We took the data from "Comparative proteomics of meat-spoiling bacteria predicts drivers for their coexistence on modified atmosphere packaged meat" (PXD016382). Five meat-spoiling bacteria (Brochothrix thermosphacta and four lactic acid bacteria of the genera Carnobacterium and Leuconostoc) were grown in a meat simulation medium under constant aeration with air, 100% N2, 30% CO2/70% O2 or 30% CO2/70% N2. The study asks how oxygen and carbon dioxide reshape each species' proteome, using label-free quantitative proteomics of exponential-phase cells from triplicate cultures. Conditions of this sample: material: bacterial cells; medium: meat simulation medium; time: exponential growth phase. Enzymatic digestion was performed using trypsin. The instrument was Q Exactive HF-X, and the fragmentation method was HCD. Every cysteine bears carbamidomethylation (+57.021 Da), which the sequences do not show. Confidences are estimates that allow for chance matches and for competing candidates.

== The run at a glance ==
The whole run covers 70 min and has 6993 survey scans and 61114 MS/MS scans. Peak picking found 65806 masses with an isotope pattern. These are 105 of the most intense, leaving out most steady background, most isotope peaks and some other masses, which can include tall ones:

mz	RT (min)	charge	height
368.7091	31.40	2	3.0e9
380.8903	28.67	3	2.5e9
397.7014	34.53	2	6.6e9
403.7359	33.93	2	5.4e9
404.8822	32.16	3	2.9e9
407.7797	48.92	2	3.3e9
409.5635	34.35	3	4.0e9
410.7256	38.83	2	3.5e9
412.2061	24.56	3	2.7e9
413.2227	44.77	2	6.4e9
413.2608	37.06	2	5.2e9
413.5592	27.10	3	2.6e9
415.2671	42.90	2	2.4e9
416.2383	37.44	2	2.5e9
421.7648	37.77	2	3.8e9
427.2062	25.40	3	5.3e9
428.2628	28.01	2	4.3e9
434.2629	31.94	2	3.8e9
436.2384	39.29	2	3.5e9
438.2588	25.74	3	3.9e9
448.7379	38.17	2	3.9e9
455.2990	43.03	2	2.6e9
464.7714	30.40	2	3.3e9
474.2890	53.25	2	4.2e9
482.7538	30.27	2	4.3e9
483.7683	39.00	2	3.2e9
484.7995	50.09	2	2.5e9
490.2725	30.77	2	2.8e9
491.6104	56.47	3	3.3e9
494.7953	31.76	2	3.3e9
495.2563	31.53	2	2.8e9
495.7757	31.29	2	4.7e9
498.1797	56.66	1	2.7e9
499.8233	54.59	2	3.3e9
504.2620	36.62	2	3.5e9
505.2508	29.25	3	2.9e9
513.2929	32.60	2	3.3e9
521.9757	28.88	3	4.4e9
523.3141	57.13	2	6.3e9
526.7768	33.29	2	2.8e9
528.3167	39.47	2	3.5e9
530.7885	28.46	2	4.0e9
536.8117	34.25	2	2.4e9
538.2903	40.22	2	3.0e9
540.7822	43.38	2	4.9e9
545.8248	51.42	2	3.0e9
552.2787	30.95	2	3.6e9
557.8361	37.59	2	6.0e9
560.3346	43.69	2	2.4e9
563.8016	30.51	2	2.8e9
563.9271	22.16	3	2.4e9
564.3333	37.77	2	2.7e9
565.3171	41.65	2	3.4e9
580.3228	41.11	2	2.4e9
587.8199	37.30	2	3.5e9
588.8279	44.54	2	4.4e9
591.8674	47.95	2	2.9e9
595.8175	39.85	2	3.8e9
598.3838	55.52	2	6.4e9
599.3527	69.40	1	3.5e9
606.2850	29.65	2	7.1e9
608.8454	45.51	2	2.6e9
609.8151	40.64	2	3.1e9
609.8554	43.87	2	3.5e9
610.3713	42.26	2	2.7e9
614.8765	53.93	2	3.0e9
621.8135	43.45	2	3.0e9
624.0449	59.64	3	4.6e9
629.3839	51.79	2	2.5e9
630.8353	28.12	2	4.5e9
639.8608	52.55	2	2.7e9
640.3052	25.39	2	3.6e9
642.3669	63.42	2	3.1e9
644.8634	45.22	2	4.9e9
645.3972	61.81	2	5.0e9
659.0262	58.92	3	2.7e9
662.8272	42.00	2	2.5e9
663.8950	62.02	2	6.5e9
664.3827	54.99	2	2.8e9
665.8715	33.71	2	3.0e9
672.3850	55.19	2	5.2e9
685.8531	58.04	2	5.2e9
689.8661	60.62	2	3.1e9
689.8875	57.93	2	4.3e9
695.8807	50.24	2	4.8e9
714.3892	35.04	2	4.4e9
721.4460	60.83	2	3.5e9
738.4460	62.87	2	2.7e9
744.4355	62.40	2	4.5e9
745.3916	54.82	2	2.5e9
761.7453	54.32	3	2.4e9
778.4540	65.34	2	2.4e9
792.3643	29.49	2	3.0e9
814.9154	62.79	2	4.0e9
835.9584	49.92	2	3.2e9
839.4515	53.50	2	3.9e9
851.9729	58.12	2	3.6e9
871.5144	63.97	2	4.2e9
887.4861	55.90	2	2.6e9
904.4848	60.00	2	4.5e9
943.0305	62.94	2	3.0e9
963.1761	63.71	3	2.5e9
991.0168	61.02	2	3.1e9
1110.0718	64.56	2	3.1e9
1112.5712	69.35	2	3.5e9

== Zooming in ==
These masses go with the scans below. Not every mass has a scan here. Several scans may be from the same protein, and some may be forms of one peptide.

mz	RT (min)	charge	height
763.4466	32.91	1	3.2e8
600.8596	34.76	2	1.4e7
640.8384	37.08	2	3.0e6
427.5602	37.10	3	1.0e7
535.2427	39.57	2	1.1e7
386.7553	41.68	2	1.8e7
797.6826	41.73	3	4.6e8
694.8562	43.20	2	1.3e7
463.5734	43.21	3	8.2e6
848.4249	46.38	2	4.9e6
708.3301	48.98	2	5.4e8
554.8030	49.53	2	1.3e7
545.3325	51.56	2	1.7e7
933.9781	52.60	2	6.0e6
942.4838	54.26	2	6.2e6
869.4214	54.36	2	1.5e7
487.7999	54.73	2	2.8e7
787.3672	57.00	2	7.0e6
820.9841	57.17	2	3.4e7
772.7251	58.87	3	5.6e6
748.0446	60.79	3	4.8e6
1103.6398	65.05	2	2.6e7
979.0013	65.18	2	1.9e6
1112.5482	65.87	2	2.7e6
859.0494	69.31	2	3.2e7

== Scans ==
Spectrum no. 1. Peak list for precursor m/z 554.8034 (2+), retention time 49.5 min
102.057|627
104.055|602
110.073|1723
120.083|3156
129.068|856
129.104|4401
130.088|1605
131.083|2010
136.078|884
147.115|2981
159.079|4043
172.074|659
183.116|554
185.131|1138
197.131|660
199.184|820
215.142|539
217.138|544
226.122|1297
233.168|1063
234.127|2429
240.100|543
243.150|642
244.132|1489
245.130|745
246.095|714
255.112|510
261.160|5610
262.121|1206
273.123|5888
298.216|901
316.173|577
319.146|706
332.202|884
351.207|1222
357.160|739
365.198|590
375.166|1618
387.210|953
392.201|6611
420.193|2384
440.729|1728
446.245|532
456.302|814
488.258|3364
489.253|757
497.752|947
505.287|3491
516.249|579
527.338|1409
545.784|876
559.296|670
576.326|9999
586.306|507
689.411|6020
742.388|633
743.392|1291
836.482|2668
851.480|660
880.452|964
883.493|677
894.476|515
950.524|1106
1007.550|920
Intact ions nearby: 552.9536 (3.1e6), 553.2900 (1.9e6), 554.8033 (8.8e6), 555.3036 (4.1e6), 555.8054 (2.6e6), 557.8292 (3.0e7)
Ranked matches:
- TGNFIALMNK: high, 99%
Matched peaks:
576.33 y5
392.20 y3
689.41 y6
273.12 b3
261.16 y2
129.10 y1-H2O
159.08 b2
505.29 y4
488.26 y4-NH3
120.08 imm F
147.12 y1
836.48 y7
234.13 internal NF-CO
420.19 b4
131.08 a2
130.09 y1-NH3
244.13 y2-NH3
262.12 internal NF
185.13 internal IA
950.52 y8
1007.55 y9
298.22 internal IAL
332.20 internal FIA
245.13 a3
246.10 internal MN
319.15 internal GNF
559.30 y5-NH3
172.07 internal GN
243.15 y2-H2O
104.06 imm M
516.25 b5-NH3
316.17 internal ALM
446.25 internal NFIA
255.11 b3-H2O
586.31 b6-H2O

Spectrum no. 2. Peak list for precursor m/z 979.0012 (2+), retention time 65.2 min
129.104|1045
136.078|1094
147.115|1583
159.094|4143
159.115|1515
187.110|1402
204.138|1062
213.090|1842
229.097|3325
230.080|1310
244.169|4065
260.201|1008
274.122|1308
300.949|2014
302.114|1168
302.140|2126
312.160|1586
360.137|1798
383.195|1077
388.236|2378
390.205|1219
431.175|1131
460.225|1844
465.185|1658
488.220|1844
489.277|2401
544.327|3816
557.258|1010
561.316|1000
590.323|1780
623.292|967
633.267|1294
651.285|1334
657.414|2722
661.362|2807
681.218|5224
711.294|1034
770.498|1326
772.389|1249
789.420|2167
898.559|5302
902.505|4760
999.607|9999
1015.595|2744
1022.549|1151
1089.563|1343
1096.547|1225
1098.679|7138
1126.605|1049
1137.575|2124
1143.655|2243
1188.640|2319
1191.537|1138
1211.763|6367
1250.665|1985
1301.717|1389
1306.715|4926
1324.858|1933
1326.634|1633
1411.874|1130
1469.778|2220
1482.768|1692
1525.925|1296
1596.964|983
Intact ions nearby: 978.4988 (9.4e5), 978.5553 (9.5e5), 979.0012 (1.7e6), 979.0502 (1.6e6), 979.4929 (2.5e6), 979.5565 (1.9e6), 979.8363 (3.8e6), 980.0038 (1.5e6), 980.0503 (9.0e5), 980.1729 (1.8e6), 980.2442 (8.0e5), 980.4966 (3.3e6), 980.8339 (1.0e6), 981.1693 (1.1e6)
Ranked matches:
- SVDWYYQILQATNDLK: high, 99%
Matched peaks:
1306.72 y11
902.51 y8
159.09 imm W
661.36 y6
1015.60 y9
489.28 y4
1143.66 y10
1469.78 y12
789.42 y7
302.14 b3
460.23 a4
488.22 b4
590.32 y5
465.19 internal DWY
147.12 y1
159.12 a2
187.11 b2
651.29 b5
633.27 b5-H2O
772.39 y7-NH3
136.08 imm Y
129.10 y1-H2O
260.20 y2
623.29 a5
Probable second peptide in the scan: NNMANSLLVTGAILGVNVR (2+, m/z 978.55): b2 229.10, b3 360.14, y3 388.24, b4 431.18, y5 544.33, y6 657.41, y7 770.50, y9 898.56, y10 999.61, y11 1098.68, y12 1211.76, y13 1324.86, y14 1411.87, y15 1525.93, y16 1596.96

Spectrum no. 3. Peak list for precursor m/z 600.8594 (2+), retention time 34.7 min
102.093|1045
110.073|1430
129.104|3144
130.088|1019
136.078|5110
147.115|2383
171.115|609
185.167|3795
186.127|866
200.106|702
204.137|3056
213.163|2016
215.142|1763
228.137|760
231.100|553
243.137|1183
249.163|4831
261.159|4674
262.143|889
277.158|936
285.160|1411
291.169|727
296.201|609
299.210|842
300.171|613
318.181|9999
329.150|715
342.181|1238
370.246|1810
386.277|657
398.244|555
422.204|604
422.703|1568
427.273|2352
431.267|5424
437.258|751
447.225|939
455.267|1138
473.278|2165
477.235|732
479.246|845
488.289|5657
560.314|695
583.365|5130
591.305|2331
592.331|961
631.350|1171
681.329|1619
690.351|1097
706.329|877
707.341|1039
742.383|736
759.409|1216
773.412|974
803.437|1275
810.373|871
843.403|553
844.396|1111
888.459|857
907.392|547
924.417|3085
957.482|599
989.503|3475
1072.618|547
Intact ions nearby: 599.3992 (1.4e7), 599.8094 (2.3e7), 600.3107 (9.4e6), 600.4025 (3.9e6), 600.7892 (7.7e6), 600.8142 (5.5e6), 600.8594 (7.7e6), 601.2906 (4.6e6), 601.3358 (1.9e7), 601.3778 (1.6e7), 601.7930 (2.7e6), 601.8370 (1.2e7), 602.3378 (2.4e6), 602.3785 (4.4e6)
Ranked matches:
- KGLVIGDVQSGK: fairly high, 90%
Matched peaks:
129.10 y1-H2O
204.14 y2
147.12 y1
803.44 y8
690.35 y7
130.09 y1-NH3
186.13 b2
299.21 b3
291.17 y3
1072.62 y11
Probable second peptide in the scan: YLNEGFSGGEK (2+, m/z 600.79): b2 277.16, y5 477.24, y7 681.33, y8 810.37, y9 924.42

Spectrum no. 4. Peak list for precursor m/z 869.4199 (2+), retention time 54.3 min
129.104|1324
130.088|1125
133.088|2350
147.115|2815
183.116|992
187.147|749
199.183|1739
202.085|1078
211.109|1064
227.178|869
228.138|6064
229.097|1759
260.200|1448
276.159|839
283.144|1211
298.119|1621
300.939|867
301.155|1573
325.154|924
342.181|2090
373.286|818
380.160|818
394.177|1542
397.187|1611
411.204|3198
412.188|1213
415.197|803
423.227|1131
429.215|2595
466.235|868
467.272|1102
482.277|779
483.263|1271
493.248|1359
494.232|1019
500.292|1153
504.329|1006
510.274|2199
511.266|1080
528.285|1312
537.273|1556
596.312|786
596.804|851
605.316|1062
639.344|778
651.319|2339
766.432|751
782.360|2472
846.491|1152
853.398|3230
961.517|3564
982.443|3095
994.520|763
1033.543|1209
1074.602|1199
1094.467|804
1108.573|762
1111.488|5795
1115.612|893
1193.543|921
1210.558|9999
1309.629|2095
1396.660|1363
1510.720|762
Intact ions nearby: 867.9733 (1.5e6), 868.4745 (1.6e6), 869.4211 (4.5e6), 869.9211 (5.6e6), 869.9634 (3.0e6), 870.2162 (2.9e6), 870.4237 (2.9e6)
Ranked matches:
- LNNSVVEEAMNNFEK: high, 99%
Matched peaks:
1210.56 y10
228.14 b2
1111.49 y9
853.40 y7
411.20 b4-H2O
982.44 y8
147.12 y1
429.22 b4
782.36 y6
651.32 y5
510.27 b5-H2O
1309.63 y11
342.18 b3
229.10 internal NN
301.16 internal NSV
537.27 y4
1396.66 y12
129.10 y1-H2O
528.29 b5
412.19 b4-NH3
283.14 internal NSV-H2O
500.29 a5
423.23 y3
130.09 y1-NH3
202.09 internal NS
211.11 b2-NH3
325.15 b3-NH3
276.16 y2
1094.47 y9-NH3
415.20 internal NNSV

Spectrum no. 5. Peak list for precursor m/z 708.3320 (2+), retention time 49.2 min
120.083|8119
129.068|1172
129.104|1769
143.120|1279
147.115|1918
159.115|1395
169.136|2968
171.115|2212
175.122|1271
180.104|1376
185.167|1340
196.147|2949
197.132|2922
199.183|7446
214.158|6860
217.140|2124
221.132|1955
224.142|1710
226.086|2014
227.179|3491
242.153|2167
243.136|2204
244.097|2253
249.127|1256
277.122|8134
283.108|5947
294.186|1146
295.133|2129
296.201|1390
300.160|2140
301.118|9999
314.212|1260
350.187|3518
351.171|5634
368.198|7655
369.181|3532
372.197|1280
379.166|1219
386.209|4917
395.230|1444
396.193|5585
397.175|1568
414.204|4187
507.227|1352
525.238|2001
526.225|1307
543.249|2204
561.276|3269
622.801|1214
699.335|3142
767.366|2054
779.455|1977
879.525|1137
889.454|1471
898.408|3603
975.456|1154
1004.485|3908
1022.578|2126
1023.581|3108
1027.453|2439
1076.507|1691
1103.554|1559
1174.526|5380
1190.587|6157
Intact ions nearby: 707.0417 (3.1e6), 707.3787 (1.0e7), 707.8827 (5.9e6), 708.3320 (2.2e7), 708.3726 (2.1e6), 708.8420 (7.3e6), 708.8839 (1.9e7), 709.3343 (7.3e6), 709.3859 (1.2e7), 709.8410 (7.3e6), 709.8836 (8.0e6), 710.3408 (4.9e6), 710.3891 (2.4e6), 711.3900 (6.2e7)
Ranked matches:
- QIFEMNEETFK: fairly high, 90%
Matched peaks:
120.08 imm F
214.16 a2
1174.53 y9
898.41 y7
699.34 parent-H2O 2+
1027.45 y8
242.15 b2
767.37 y6
147.12 y1
129.10 y1-H2O
224.14 b2-H2O
395.23 y3
372.20 b3-NH3
294.19 y2

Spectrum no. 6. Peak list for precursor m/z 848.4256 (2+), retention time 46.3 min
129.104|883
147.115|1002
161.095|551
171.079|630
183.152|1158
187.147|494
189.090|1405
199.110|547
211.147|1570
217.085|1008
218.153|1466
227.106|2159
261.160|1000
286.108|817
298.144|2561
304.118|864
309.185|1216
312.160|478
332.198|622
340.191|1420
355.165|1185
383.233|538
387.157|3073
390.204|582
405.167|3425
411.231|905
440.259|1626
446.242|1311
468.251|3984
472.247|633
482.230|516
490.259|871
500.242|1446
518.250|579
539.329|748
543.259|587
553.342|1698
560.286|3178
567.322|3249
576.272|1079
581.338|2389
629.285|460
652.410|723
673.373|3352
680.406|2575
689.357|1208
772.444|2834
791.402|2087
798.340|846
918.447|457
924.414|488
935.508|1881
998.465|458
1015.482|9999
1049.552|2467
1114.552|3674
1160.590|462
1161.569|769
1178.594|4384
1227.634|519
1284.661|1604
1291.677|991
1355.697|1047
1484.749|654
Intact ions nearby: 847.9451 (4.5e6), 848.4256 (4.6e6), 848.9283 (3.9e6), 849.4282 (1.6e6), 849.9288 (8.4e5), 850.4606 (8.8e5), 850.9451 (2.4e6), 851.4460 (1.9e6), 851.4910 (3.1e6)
Ranked matches:
- STDTIENYVINNANK: high, 99%
Matched peaks:
1178.59 y10
405.17 b4
673.37 y6
560.29 y5
387.16 b4-H2O
772.44 y7
1049.55 y9
935.51 y8
500.24 b5-H2O
189.09 b2
446.24 y4
217.09 internal TD
147.12 y1
261.16 y2
1291.68 y11
129.10 y1-H2O
490.26 a5
304.12 b3
286.11 b3-H2O
1161.57 y10-NH3
171.08 b2-H2O
332.20 y3
543.26 y5-NH3
518.25 b5
161.10 a2
924.41 b8
1160.59 y10-H2O
629.29 b6-H2O
Probable second peptide in the scan: IPEAGIVPNDLGEGDAK (2+, m/z 847.95): b2 211.15, y2 218.15, b3 340.19, y4 390.20, b4 411.23, b5 468.25, y6 576.27, b6 581.34, b7 680.41, y7 689.36, y10 1015.48, y11 1114.55, y12 1227.63, y13 1284.66, y14 1355.70, y15 1484.75

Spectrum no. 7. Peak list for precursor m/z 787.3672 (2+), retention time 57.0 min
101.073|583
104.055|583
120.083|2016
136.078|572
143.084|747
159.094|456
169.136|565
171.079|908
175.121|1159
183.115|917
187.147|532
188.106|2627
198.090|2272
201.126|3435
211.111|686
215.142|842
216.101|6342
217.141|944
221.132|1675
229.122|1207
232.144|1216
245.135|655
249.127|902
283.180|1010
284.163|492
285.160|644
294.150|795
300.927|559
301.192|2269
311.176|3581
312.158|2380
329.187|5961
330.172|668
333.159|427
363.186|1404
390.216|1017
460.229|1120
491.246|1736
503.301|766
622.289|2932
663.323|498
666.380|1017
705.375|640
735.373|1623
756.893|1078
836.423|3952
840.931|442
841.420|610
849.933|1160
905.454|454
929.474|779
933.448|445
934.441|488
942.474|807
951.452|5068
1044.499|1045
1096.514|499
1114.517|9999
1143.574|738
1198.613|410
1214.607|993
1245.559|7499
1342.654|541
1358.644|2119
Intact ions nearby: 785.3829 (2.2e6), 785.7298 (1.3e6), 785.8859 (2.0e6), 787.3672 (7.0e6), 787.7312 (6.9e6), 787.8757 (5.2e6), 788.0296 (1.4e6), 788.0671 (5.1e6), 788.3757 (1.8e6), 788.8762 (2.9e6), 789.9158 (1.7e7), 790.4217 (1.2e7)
Ranked matches:
- NTLMYDTLMQMGR: fairly high, 90%
Matched peaks:
1114.52 y9
1245.56 y10
216.10 b2
329.19 b3
951.45 y8
836.42 y7
311.18 b3-H2O
622.29 y5
188.11 a2
312.16 b3-NH3
198.09 b2-H2O
301.19 a3
1358.64 y11
491.25 y4
735.37 y6
363.19 y3
232.14 y2
175.12 y1
460.23 b4
217.14 internal LM-CO
215.14 internal TL
330.17 internal DTL
245.14 internal LM
104.06 imm M
101.07 imm Q
136.08 imm Y
187.15 internal TL-CO
1096.51 y9-H2O
934.44 b8-H2O
933.45 y8-H2O

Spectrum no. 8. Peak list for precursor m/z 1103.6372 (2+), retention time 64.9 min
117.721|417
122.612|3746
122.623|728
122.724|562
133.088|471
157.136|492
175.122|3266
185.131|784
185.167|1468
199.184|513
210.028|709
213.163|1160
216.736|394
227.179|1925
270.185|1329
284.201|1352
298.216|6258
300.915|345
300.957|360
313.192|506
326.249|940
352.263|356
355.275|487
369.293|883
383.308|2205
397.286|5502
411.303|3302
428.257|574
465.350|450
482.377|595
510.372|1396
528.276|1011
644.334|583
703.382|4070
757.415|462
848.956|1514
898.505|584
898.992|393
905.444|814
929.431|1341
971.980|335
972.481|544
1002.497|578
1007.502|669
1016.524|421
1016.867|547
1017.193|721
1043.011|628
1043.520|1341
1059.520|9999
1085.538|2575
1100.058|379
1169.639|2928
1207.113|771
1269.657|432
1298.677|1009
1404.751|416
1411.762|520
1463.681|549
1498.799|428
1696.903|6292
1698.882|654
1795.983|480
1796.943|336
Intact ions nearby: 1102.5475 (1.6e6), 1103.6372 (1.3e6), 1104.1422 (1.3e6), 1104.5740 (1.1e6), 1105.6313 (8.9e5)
Ranked matches:
- ILAIVPTSLEPAMILSEPSPK: high, 99%
Matched peaks:
1696.90 y16
298.22 b3
397.29 internal LAIV
411.30 b4
1169.64 y11
383.31 a4
227.18 b2
848.96 y16 2+
510.37 b5
284.20 internal AIV
528.28 internal PTSLE
1298.68 y12
482.38 a5
644.33 y6
428.26 y4
1411.76 y13
199.18 a2
313.19 y3-H2O
1795.98 y17
757.42 y7
1498.80 y14

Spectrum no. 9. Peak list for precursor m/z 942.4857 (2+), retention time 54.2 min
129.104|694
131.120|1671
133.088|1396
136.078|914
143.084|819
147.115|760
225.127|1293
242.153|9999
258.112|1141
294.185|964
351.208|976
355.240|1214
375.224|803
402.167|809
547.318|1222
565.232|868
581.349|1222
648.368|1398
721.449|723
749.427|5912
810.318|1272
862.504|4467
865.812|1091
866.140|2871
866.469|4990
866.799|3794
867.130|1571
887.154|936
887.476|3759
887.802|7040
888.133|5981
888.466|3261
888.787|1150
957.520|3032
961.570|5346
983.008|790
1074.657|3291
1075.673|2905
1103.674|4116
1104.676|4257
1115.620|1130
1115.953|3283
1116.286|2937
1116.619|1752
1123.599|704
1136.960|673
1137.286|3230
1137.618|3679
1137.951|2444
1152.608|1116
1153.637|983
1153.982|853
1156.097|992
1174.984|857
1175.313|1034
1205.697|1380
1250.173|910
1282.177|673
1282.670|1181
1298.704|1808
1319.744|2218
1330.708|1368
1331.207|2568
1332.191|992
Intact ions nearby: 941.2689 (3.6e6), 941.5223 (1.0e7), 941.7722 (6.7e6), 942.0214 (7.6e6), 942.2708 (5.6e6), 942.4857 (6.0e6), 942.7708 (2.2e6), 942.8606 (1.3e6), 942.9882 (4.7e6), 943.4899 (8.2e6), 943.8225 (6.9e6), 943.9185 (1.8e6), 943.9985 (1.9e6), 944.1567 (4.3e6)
Ranked matches:
- AADSGYNMIVITTGTIEK: high, 99%
Matched peaks:
961.57 y9
862.50 y8
1074.66 y10
1319.74 y12
648.37 y6
1205.70 y11
810.32 b8
547.32 y5
258.11 b3
136.08 imm Y
565.23 b6
143.08 b2
402.17 b5
147.12 y1
129.10 y1-H2O

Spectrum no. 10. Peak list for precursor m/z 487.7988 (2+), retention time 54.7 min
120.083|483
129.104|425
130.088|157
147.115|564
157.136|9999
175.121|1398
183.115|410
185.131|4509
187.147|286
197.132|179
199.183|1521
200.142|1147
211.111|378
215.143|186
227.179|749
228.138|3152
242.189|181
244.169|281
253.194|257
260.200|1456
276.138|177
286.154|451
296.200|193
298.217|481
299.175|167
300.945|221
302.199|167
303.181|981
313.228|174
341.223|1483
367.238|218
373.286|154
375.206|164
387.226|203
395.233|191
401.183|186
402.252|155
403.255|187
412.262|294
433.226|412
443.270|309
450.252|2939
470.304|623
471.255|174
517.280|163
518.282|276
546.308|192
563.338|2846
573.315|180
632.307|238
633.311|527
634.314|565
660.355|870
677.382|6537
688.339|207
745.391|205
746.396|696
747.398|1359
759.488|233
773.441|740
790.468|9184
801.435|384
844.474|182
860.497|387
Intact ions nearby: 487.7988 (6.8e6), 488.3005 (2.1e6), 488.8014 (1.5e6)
Ranked matches:
- AILNLFQR: high, 99%
Matched peaks:
157.14 a2
790.47 y6
677.38 y5
185.13 b2
228.14 internal LN
450.25 y3
563.34 y4
199.18 internal IL-CO
341.22 internal ILN
175.12 y1
200.14 internal LN-CO
303.18 y2
660.36 y5-NH3
227.18 internal IL
773.44 y6-NH3
120.08 imm F
298.22 b3
286.15 y2-NH3
433.23 y3-NH3
412.26 b4
387.23 y6-NH3 2+
546.31 y4-NH3
395.23 b4-NH3
276.14 internal FQ
375.21 internal NLF

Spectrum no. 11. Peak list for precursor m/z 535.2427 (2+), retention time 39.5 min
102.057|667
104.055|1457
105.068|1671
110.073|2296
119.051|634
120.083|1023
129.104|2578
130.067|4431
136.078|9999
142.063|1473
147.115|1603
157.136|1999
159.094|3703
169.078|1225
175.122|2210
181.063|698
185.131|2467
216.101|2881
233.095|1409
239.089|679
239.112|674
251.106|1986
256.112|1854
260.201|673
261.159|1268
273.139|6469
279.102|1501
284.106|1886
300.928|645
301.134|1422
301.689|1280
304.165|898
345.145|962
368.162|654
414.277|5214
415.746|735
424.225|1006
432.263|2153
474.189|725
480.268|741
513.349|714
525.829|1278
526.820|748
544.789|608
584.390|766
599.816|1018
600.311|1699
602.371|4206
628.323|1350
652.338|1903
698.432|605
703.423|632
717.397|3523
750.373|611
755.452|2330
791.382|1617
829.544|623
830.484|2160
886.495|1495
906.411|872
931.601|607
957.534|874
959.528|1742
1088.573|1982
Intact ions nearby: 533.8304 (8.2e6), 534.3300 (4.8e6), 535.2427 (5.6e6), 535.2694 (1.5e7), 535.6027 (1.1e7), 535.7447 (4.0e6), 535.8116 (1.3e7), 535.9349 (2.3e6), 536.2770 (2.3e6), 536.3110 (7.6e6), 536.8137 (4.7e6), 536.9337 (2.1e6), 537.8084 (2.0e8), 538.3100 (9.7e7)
Ranked matches:
- YDYGFYNK: high, 99%
Matched peaks:
136.08 imm Y
129.10 y1-H2O
251.11 a2
791.38 y6
147.12 y1
279.10 b2
628.32 y5
261.16 y2
120.08 imm F
424.23 y3
906.41 y7
Probable second peptide in the scan: NWSQEEIDGIKER (3+, m/z 535.27): y1 175.12, b2 301.13, y2 304.17, y3 432.26, y5 602.37, y6 717.40, y7 830.48, y8 959.53, y9 1088.57

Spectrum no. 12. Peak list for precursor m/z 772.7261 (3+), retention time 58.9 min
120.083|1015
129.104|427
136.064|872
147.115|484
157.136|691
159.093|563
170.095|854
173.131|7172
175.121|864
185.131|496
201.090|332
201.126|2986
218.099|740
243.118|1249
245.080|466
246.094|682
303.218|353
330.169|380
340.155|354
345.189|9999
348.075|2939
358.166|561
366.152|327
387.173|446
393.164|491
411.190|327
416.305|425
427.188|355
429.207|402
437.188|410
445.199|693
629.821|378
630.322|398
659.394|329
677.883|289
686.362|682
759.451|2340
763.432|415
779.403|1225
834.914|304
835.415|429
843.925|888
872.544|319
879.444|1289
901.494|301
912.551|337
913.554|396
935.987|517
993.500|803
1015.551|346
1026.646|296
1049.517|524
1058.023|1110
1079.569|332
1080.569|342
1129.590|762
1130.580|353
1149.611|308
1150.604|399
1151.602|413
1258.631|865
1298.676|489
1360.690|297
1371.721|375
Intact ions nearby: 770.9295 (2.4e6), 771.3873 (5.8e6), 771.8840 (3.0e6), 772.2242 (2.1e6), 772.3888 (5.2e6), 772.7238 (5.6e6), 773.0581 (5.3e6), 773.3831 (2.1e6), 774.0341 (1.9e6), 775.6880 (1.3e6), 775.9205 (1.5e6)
Ranked matches:
- SLEDLAEWLENNNQQDIKR isolated at M+1: high, 99%
Matched peaks:
173.13 a2
201.13 b2
879.44 y14 2+
779.40 y12 2+
1058.02 y17 2+
843.93 y13 2+
1258.63 y10
175.12 y1
993.50 y16 2+
1129.59 y9
445.20 b4
157.14 internal LA-CO
686.36 y11 2+
159.09 imm W
358.17 internal LED
1049.52 y17-NH3 2+
935.99 y15 2+
185.13 internal LA
245.08 internal ED
387.17 internal AEW
835.42 y13-NH3 2+
416.31 y3
429.21 internal EDLA
630.32 y10 2+ iso1
330.17 b3
629.82 y10 2+
1371.72 y11
427.19 b4-H2O
340.16 internal LED-H2O
303.22 y2
1015.55 y8
201.09 internal AE
659.39 y5
834.91 y13-H2O 2+
901.49 y7

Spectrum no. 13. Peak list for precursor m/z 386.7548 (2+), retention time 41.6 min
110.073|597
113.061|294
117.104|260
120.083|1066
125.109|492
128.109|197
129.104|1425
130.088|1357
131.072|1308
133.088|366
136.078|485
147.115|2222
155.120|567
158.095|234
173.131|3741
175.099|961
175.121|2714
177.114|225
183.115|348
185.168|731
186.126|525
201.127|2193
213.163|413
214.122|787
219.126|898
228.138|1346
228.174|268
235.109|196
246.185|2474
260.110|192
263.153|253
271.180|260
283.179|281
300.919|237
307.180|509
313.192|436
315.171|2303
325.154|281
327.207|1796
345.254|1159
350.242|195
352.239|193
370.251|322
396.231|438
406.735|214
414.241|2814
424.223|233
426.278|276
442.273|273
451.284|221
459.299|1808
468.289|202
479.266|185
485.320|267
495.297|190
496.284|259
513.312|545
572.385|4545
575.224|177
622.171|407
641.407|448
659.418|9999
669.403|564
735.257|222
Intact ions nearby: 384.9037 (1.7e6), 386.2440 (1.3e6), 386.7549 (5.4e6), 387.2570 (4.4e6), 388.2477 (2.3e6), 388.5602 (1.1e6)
Ranked matches:
- LSLNVVK: high, 98%
Matched peaks:
659.42 y6
572.39 y5
173.13 a2
414.24 internal SLNV
246.19 y2
315.17 internal SLN
147.12 y1
201.13 b2
459.30 y4
327.21 internal LNV
129.10 y1-H2O
130.09 y1-NH3
228.14 internal LN
345.25 y3
214.12 internal NV
186.13 internal NV-CO
641.41 y6-H2O
313.19 internal NVV
183.12 b2-H2O
426.28 internal LNVV
442.27 y4-NH3
228.17 y2-H2O

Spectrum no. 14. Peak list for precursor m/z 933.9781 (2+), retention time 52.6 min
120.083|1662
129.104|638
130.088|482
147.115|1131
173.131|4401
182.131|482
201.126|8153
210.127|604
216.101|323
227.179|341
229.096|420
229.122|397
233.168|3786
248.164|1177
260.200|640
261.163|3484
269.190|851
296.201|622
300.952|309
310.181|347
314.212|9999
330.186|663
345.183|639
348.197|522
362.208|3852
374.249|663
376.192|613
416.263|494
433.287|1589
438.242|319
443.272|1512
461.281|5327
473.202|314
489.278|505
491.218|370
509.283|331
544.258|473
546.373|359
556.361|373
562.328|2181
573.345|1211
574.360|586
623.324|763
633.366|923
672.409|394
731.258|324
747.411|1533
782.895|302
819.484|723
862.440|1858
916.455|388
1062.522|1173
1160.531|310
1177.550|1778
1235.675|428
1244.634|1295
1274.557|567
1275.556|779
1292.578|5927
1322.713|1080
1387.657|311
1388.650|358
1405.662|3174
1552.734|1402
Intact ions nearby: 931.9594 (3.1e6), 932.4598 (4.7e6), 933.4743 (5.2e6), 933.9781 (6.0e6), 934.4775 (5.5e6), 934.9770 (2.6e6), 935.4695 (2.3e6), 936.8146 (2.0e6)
Ranked matches:
- SILFIDDEADNATVNTK isolated at M+1: high, 99%
Matched peaks:
314.21 b3
201.13 b2
1292.58 y12
461.28 b4
173.13 a2
362.21 y3
233.17 internal LF-CO
261.16 internal LF
1405.66 b13
562.33 y5
862.44 y8
1177.55 y11
120.08 imm F
433.29 a4
747.41 y7
443.27 b4-H2O
1552.73 y14
248.16 y2
1062.52 y10
147.12 y1
633.37 y6
1275.56 y12-NH3
374.25 internal ILF
345.18 y3-NH3
129.10 y1-H2O
296.20 b3-H2O
376.19 internal FID
1274.56 y12-H2O
489.28 internal LFID
130.09 y1-NH3
229.12 internal ID
916.46 y9-NH3
556.36 b5-H2O
491.22 internal FIDD
1388.65 b13-NH3
227.18 internal IL
216.10 internal NT
1387.66 b13-H2O
1160.53 y11-NH3

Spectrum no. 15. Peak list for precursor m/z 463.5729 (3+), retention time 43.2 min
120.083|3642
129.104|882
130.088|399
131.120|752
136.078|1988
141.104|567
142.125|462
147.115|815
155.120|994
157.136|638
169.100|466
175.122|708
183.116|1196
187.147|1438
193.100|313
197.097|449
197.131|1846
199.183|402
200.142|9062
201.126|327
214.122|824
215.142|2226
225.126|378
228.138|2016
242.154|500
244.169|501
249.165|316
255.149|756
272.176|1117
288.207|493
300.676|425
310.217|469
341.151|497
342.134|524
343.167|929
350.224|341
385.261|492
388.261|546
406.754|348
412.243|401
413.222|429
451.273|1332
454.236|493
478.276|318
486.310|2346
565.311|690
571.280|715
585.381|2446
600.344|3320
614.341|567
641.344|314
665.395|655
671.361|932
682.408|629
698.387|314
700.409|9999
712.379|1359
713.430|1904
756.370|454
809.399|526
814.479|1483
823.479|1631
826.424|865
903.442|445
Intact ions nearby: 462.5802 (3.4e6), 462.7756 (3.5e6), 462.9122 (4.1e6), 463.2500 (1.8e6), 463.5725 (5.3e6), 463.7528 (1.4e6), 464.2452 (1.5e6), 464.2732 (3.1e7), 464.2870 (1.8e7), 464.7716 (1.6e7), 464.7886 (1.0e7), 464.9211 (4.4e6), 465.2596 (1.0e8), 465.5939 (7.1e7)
Ranked matches:
- KTPEDFGYYIR: fairly high, 90%
Matched peaks:
120.08 imm F
136.08 imm Y
451.27 y3
671.36 y5
571.28 b5
175.12 y1
614.34 y4
288.21 y2
Probable second peptide in the scan: NIDVTIPR (2+, m/z 464.27): b2 228.14, y2 272.18, b3 343.17, y3 385.26, y4 486.31, y5 585.38, y6 700.41

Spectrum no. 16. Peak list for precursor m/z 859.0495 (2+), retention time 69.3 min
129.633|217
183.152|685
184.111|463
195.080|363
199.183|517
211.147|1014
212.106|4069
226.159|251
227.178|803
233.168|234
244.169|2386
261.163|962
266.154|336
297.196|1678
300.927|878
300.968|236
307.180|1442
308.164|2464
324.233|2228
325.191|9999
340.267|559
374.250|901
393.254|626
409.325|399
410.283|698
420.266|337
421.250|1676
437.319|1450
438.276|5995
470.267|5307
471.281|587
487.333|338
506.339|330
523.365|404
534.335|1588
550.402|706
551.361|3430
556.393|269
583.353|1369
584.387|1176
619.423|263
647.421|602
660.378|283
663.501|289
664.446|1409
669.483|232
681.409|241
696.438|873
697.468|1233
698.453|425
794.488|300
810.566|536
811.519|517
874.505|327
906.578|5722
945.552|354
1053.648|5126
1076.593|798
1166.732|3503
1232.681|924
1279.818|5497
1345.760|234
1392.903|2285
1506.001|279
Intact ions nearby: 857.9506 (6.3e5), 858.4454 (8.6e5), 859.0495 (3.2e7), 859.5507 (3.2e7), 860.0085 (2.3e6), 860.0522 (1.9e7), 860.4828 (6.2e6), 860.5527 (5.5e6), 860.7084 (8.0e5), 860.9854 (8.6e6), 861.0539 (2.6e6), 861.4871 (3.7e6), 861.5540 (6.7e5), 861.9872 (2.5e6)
Ranked matches:
- NPLIILFPIILPEPK: high, 99%
Matched peaks:
325.19 b3
438.28 b4
906.58 y8
1279.82 y11
470.27 y4
1053.65 y9
212.11 b2
1166.73 y10
551.36 b5
308.16 b3-NH3
244.17 y2
1392.90 y12
324.23 internal PLI
297.20 a3
421.25 b4-NH3
534.34 b5-NH3
437.32 internal PLII
307.18 b3-H2O
664.45 b6
583.35 y5
211.15 internal PL
696.44 y6
227.18 internal LI
550.40 internal PLIIL
410.28 a4
183.15 internal PL-CO
647.42 b6-NH3
199.18 internal LI-CO
811.52 b7
184.11 a2
523.37 a5
195.08 b2-NH3
420.27 b4-H2O
794.49 b7-NH3
1506.00 y13
226.16 y2-H2O
Probable second peptide in the scan: LFLLGVMATLNQALSK (2+, m/z 860.01): b2 261.16, b3 374.25, b4 487.33, y6 660.38, y8 874.51, y9 945.55, y10 1076.59, y12 1232.68, y13 1345.76

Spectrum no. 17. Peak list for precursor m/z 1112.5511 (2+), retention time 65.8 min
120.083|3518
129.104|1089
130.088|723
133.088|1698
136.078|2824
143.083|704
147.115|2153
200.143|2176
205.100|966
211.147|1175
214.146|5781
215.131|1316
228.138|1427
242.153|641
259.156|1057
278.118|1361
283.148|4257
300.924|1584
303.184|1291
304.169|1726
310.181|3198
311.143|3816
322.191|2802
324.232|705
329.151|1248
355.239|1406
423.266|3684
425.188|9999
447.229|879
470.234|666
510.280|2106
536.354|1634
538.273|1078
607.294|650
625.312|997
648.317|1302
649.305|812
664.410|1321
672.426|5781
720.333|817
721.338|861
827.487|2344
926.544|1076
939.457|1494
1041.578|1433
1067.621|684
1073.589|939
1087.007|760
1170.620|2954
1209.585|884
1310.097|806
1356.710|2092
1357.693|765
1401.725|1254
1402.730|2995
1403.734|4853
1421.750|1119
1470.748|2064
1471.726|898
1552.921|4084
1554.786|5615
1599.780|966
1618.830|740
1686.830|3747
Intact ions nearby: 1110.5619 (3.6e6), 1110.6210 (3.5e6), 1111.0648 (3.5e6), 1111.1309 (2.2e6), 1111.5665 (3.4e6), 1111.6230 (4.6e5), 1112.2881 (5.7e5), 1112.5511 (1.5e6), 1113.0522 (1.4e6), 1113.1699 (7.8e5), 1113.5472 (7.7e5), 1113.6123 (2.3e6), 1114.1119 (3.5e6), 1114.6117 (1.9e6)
Ranked matches:
- FYNISENWEDVYQILYK: high, 99%
Matched peaks:
425.19 b3
283.15 a2
311.14 b2
1686.83 y13
423.27 y3
120.08 imm F
310.18 y2
1170.62 y9
136.08 imm Y
200.14 internal NI-CO
147.12 y1
510.28 a4
1356.71 y10
1470.75 y11
536.35 y4
1041.58 y8
228.14 internal NI
355.24 internal QIL
278.12 internal YN
664.41 y5
129.10 y1-H2O
538.27 b4
926.54 y7
625.31 b5
1599.78 y12
130.09 y1-NH3
607.29 b5-H2O
242.15 internal QI

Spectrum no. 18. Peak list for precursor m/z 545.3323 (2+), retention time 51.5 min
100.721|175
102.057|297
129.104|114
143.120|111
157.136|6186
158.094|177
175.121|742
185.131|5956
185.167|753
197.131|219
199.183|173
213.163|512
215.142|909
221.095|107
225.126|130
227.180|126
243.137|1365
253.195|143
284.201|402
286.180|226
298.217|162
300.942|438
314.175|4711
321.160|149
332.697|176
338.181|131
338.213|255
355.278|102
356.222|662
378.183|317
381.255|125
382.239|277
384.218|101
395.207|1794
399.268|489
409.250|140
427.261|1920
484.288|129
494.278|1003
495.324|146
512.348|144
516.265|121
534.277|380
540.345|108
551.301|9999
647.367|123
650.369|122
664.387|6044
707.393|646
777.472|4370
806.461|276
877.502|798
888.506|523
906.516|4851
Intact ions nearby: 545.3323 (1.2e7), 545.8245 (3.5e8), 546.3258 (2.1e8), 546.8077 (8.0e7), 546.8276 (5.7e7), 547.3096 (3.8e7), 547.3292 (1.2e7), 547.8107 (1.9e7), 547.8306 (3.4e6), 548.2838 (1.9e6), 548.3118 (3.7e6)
Ranked matches:
- VIAVGGFALSR: medium, 65%
Matched peaks:
877.50 y9
185.17 a2
175.12 y1
707.39 y7
213.16 b2
284.20 b3
806.46 y8
158.09 y1-NH3
650.37 y6
Probable second peptide in the scan: ALELIGVGYR (2+, m/z 545.82): b2 185.13, b3 314.18, y3 395.21, b4 427.26, y4 494.28, b5 540.35, y5 551.30, y6 664.39, y7 777.47, y8 906.52

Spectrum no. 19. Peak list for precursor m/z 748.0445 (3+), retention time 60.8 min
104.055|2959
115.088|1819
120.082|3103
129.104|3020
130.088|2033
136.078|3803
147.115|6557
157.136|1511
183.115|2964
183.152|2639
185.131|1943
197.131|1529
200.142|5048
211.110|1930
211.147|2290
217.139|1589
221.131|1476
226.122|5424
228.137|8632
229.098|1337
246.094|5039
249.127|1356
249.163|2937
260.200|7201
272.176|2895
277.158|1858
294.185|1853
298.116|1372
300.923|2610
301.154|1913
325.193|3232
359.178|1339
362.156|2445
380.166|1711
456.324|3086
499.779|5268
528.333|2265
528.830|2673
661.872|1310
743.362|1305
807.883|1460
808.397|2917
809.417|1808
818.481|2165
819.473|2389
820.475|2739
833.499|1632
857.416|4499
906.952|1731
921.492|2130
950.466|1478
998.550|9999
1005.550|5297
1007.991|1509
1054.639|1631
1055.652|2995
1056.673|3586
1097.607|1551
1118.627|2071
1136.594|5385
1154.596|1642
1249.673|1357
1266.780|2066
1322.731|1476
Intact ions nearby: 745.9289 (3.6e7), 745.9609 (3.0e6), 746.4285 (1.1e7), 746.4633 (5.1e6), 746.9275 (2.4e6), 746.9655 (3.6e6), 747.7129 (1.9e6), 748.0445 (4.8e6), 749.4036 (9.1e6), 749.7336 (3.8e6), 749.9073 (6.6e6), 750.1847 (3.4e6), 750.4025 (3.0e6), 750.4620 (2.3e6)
Ranked matches:
- LNNSVVEEAMNNFEKFDIK isolated at M+1: fairly high, 90%
- LNN[Deamidated]SVVEEAMNNFEKFDIK: very low, 10%
Matched peaks for the leading candidate:
228.14 b2
260.20 y2
147.12 y1
1136.59 y9-H2O
200.14 a2
857.42 y14 2+
120.08 imm F
129.10 y1-H2O
104.06 imm M
130.09 y1-NH3
211.11 b2-NH3
301.15 internal NSV
906.95 y15 2+
1154.60 y9
950.47 y16 2+
807.88 y13 2+
743.36 y12 2+

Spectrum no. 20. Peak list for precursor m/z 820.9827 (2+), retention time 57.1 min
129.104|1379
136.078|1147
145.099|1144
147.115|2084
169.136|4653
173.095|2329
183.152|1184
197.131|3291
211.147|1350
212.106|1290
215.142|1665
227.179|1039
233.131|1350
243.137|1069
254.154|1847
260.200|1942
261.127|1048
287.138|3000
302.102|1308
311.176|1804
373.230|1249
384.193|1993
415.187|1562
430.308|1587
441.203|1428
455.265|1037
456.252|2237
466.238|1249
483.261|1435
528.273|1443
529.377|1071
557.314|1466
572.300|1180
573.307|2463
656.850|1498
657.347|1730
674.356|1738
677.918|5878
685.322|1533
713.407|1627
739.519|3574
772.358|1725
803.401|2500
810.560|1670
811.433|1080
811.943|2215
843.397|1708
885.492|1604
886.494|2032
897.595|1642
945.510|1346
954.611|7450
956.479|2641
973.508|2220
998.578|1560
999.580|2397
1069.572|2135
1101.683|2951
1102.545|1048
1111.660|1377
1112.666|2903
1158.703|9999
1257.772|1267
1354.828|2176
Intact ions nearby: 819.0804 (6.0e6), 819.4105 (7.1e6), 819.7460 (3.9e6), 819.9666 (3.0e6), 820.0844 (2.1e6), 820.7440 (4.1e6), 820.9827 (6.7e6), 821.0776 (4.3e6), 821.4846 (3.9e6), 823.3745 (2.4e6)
Ranked matches:
- TANPVGFGSAPIVAVIK: high, 99%
Matched peaks:
1158.70 y12
954.61 y10
677.92 y14 2+
739.52 y7
287.14 b3
1101.68 y11
173.10 b2
1354.83 y14
147.12 y1
384.19 b4
260.20 y2
254.15 internal PVG
311.18 internal NPV
810.56 y8
897.60 y9
430.31 y4
483.26 b5
129.10 y1-H2O
1257.77 y13
466.24 b5-NH3
145.10 a2
529.38 y5
455.27 a5

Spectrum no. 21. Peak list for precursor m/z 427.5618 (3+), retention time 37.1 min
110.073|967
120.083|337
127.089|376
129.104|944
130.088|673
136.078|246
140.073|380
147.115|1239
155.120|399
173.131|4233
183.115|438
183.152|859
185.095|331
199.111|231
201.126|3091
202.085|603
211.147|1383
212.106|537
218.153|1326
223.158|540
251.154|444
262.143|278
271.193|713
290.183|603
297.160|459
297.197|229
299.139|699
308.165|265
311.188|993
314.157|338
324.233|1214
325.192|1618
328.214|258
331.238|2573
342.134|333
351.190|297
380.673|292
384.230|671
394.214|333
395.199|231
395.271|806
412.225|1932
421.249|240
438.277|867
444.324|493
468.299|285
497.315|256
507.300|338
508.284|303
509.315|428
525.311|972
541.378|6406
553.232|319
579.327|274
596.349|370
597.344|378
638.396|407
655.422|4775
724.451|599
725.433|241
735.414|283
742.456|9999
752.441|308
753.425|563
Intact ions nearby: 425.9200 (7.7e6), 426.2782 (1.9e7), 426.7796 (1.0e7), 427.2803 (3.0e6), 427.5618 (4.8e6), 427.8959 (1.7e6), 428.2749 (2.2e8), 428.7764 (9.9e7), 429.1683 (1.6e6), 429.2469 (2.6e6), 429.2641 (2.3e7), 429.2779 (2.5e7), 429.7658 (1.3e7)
Ranked matches:
- QTPEDIEAHLK: fairly high, 90%
Matched peaks:
147.12 y1
110.07 imm H
130.09 y1-NH3
212.11 b2-H2O
597.34 y5
553.23 b5-H2O
468.30 y4
579.33 y5-H2O

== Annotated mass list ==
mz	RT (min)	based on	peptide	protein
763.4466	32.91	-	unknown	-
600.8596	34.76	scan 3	KGLVIGDVQSGK	Z1 domain-containing protein (A0AAW8RBB1)
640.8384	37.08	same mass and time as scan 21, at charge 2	QTPEDIEAHLK	Z1 domain-containing protein (A0AAW8RBB1)
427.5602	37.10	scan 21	QTPEDIEAHLK	Z1 domain-containing protein (A0AAW8RBB1)
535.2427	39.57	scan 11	YDYGFYNK	Z1 domain-containing protein (A0AAW8RBB1)
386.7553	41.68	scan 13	LSLNVVK	Z1 domain-containing protein (A0AAW8RBB1)
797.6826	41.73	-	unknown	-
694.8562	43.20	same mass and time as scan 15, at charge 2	KTPEDFGYYIR	Z1 domain-containing protein (A0AAW8RBB1)
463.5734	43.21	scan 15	KTPEDFGYYIR	Z1 domain-containing protein (A0AAW8RBB1)
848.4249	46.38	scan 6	STDTIENYVINNANK	Z1 domain-containing protein (A0AAW8RBB1)
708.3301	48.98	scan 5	QIFEMNEETFK	Z1 domain-containing protein (A0AAW8RBB1)
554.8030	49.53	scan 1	TGNFIALMNK	Z1 domain-containing protein (A0AAW8RBB1)
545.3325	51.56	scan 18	VIAVGGFALSR (uncertain)	Z1 domain-containing protein (A0AAW8RBB1), if the peptide is right
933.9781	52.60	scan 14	SILFIDDEADNATVNTK isolated at M+1	Z1 domain-containing protein (A0AAW8RBB1)
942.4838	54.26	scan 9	AADSGYNMIVITTGTIEK	Z1 domain-containing protein (A0AAW8RBB1)
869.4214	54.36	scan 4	LNNSVVEEAMNNFEK	Z1 domain-containing protein (A0AAW8RBB1)
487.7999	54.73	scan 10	AILNLFQR	Z1 domain-containing protein (A0AAW8RBB1)
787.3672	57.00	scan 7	NTLMYDTLMQMGR	Z1 domain-containing protein (A0AAW8RBB1)
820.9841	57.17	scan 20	TANPVGFGSAPIVAVIK	Z1 domain-containing protein (A0AAW8RBB1)
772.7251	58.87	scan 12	SLEDLAEWLENNNQQDIKR isolated at M+1	Z1 domain-containing protein (A0AAW8RBB1)
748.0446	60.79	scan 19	LNNSVVEEAMNNFEKFDIK isolated at M+1	Z1 domain-containing protein (A0AAW8RBB1)
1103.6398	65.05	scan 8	ILAIVPTSLEPAMILSEPSPK	Z1 domain-containing protein (A0AAW8RBB1)
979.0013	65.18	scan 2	SVDWYYQILQATNDLK	Z1 domain-containing protein (A0AAW8RBB1)
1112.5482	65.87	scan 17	FYNISENWEDVYQILYK	Z1 domain-containing protein (A0AAW8RBB1)
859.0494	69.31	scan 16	NPLIILFPIILPEPK	Z1 domain-containing protein (A0AAW8RBB1)

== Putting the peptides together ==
- Scans 1, 2, 3, 4, 5, 6, 7, 8, 9, 10, 11, 12, 13, 14, 15, 16, 17, 19, 20 and 21: 20 peptides of Z1 domain-containing protein (MX635_10170, A0AAW8RBB1). These scans cover residues 24-34, 38-48, 54-74, 132-171, 224-240, 245-263, 270-286, 300-307, 475-506, 544-556, 576-591, 602-612, 652-658, 696-722 and 798-812 of its 876 residues. Scan 18 may belong here too.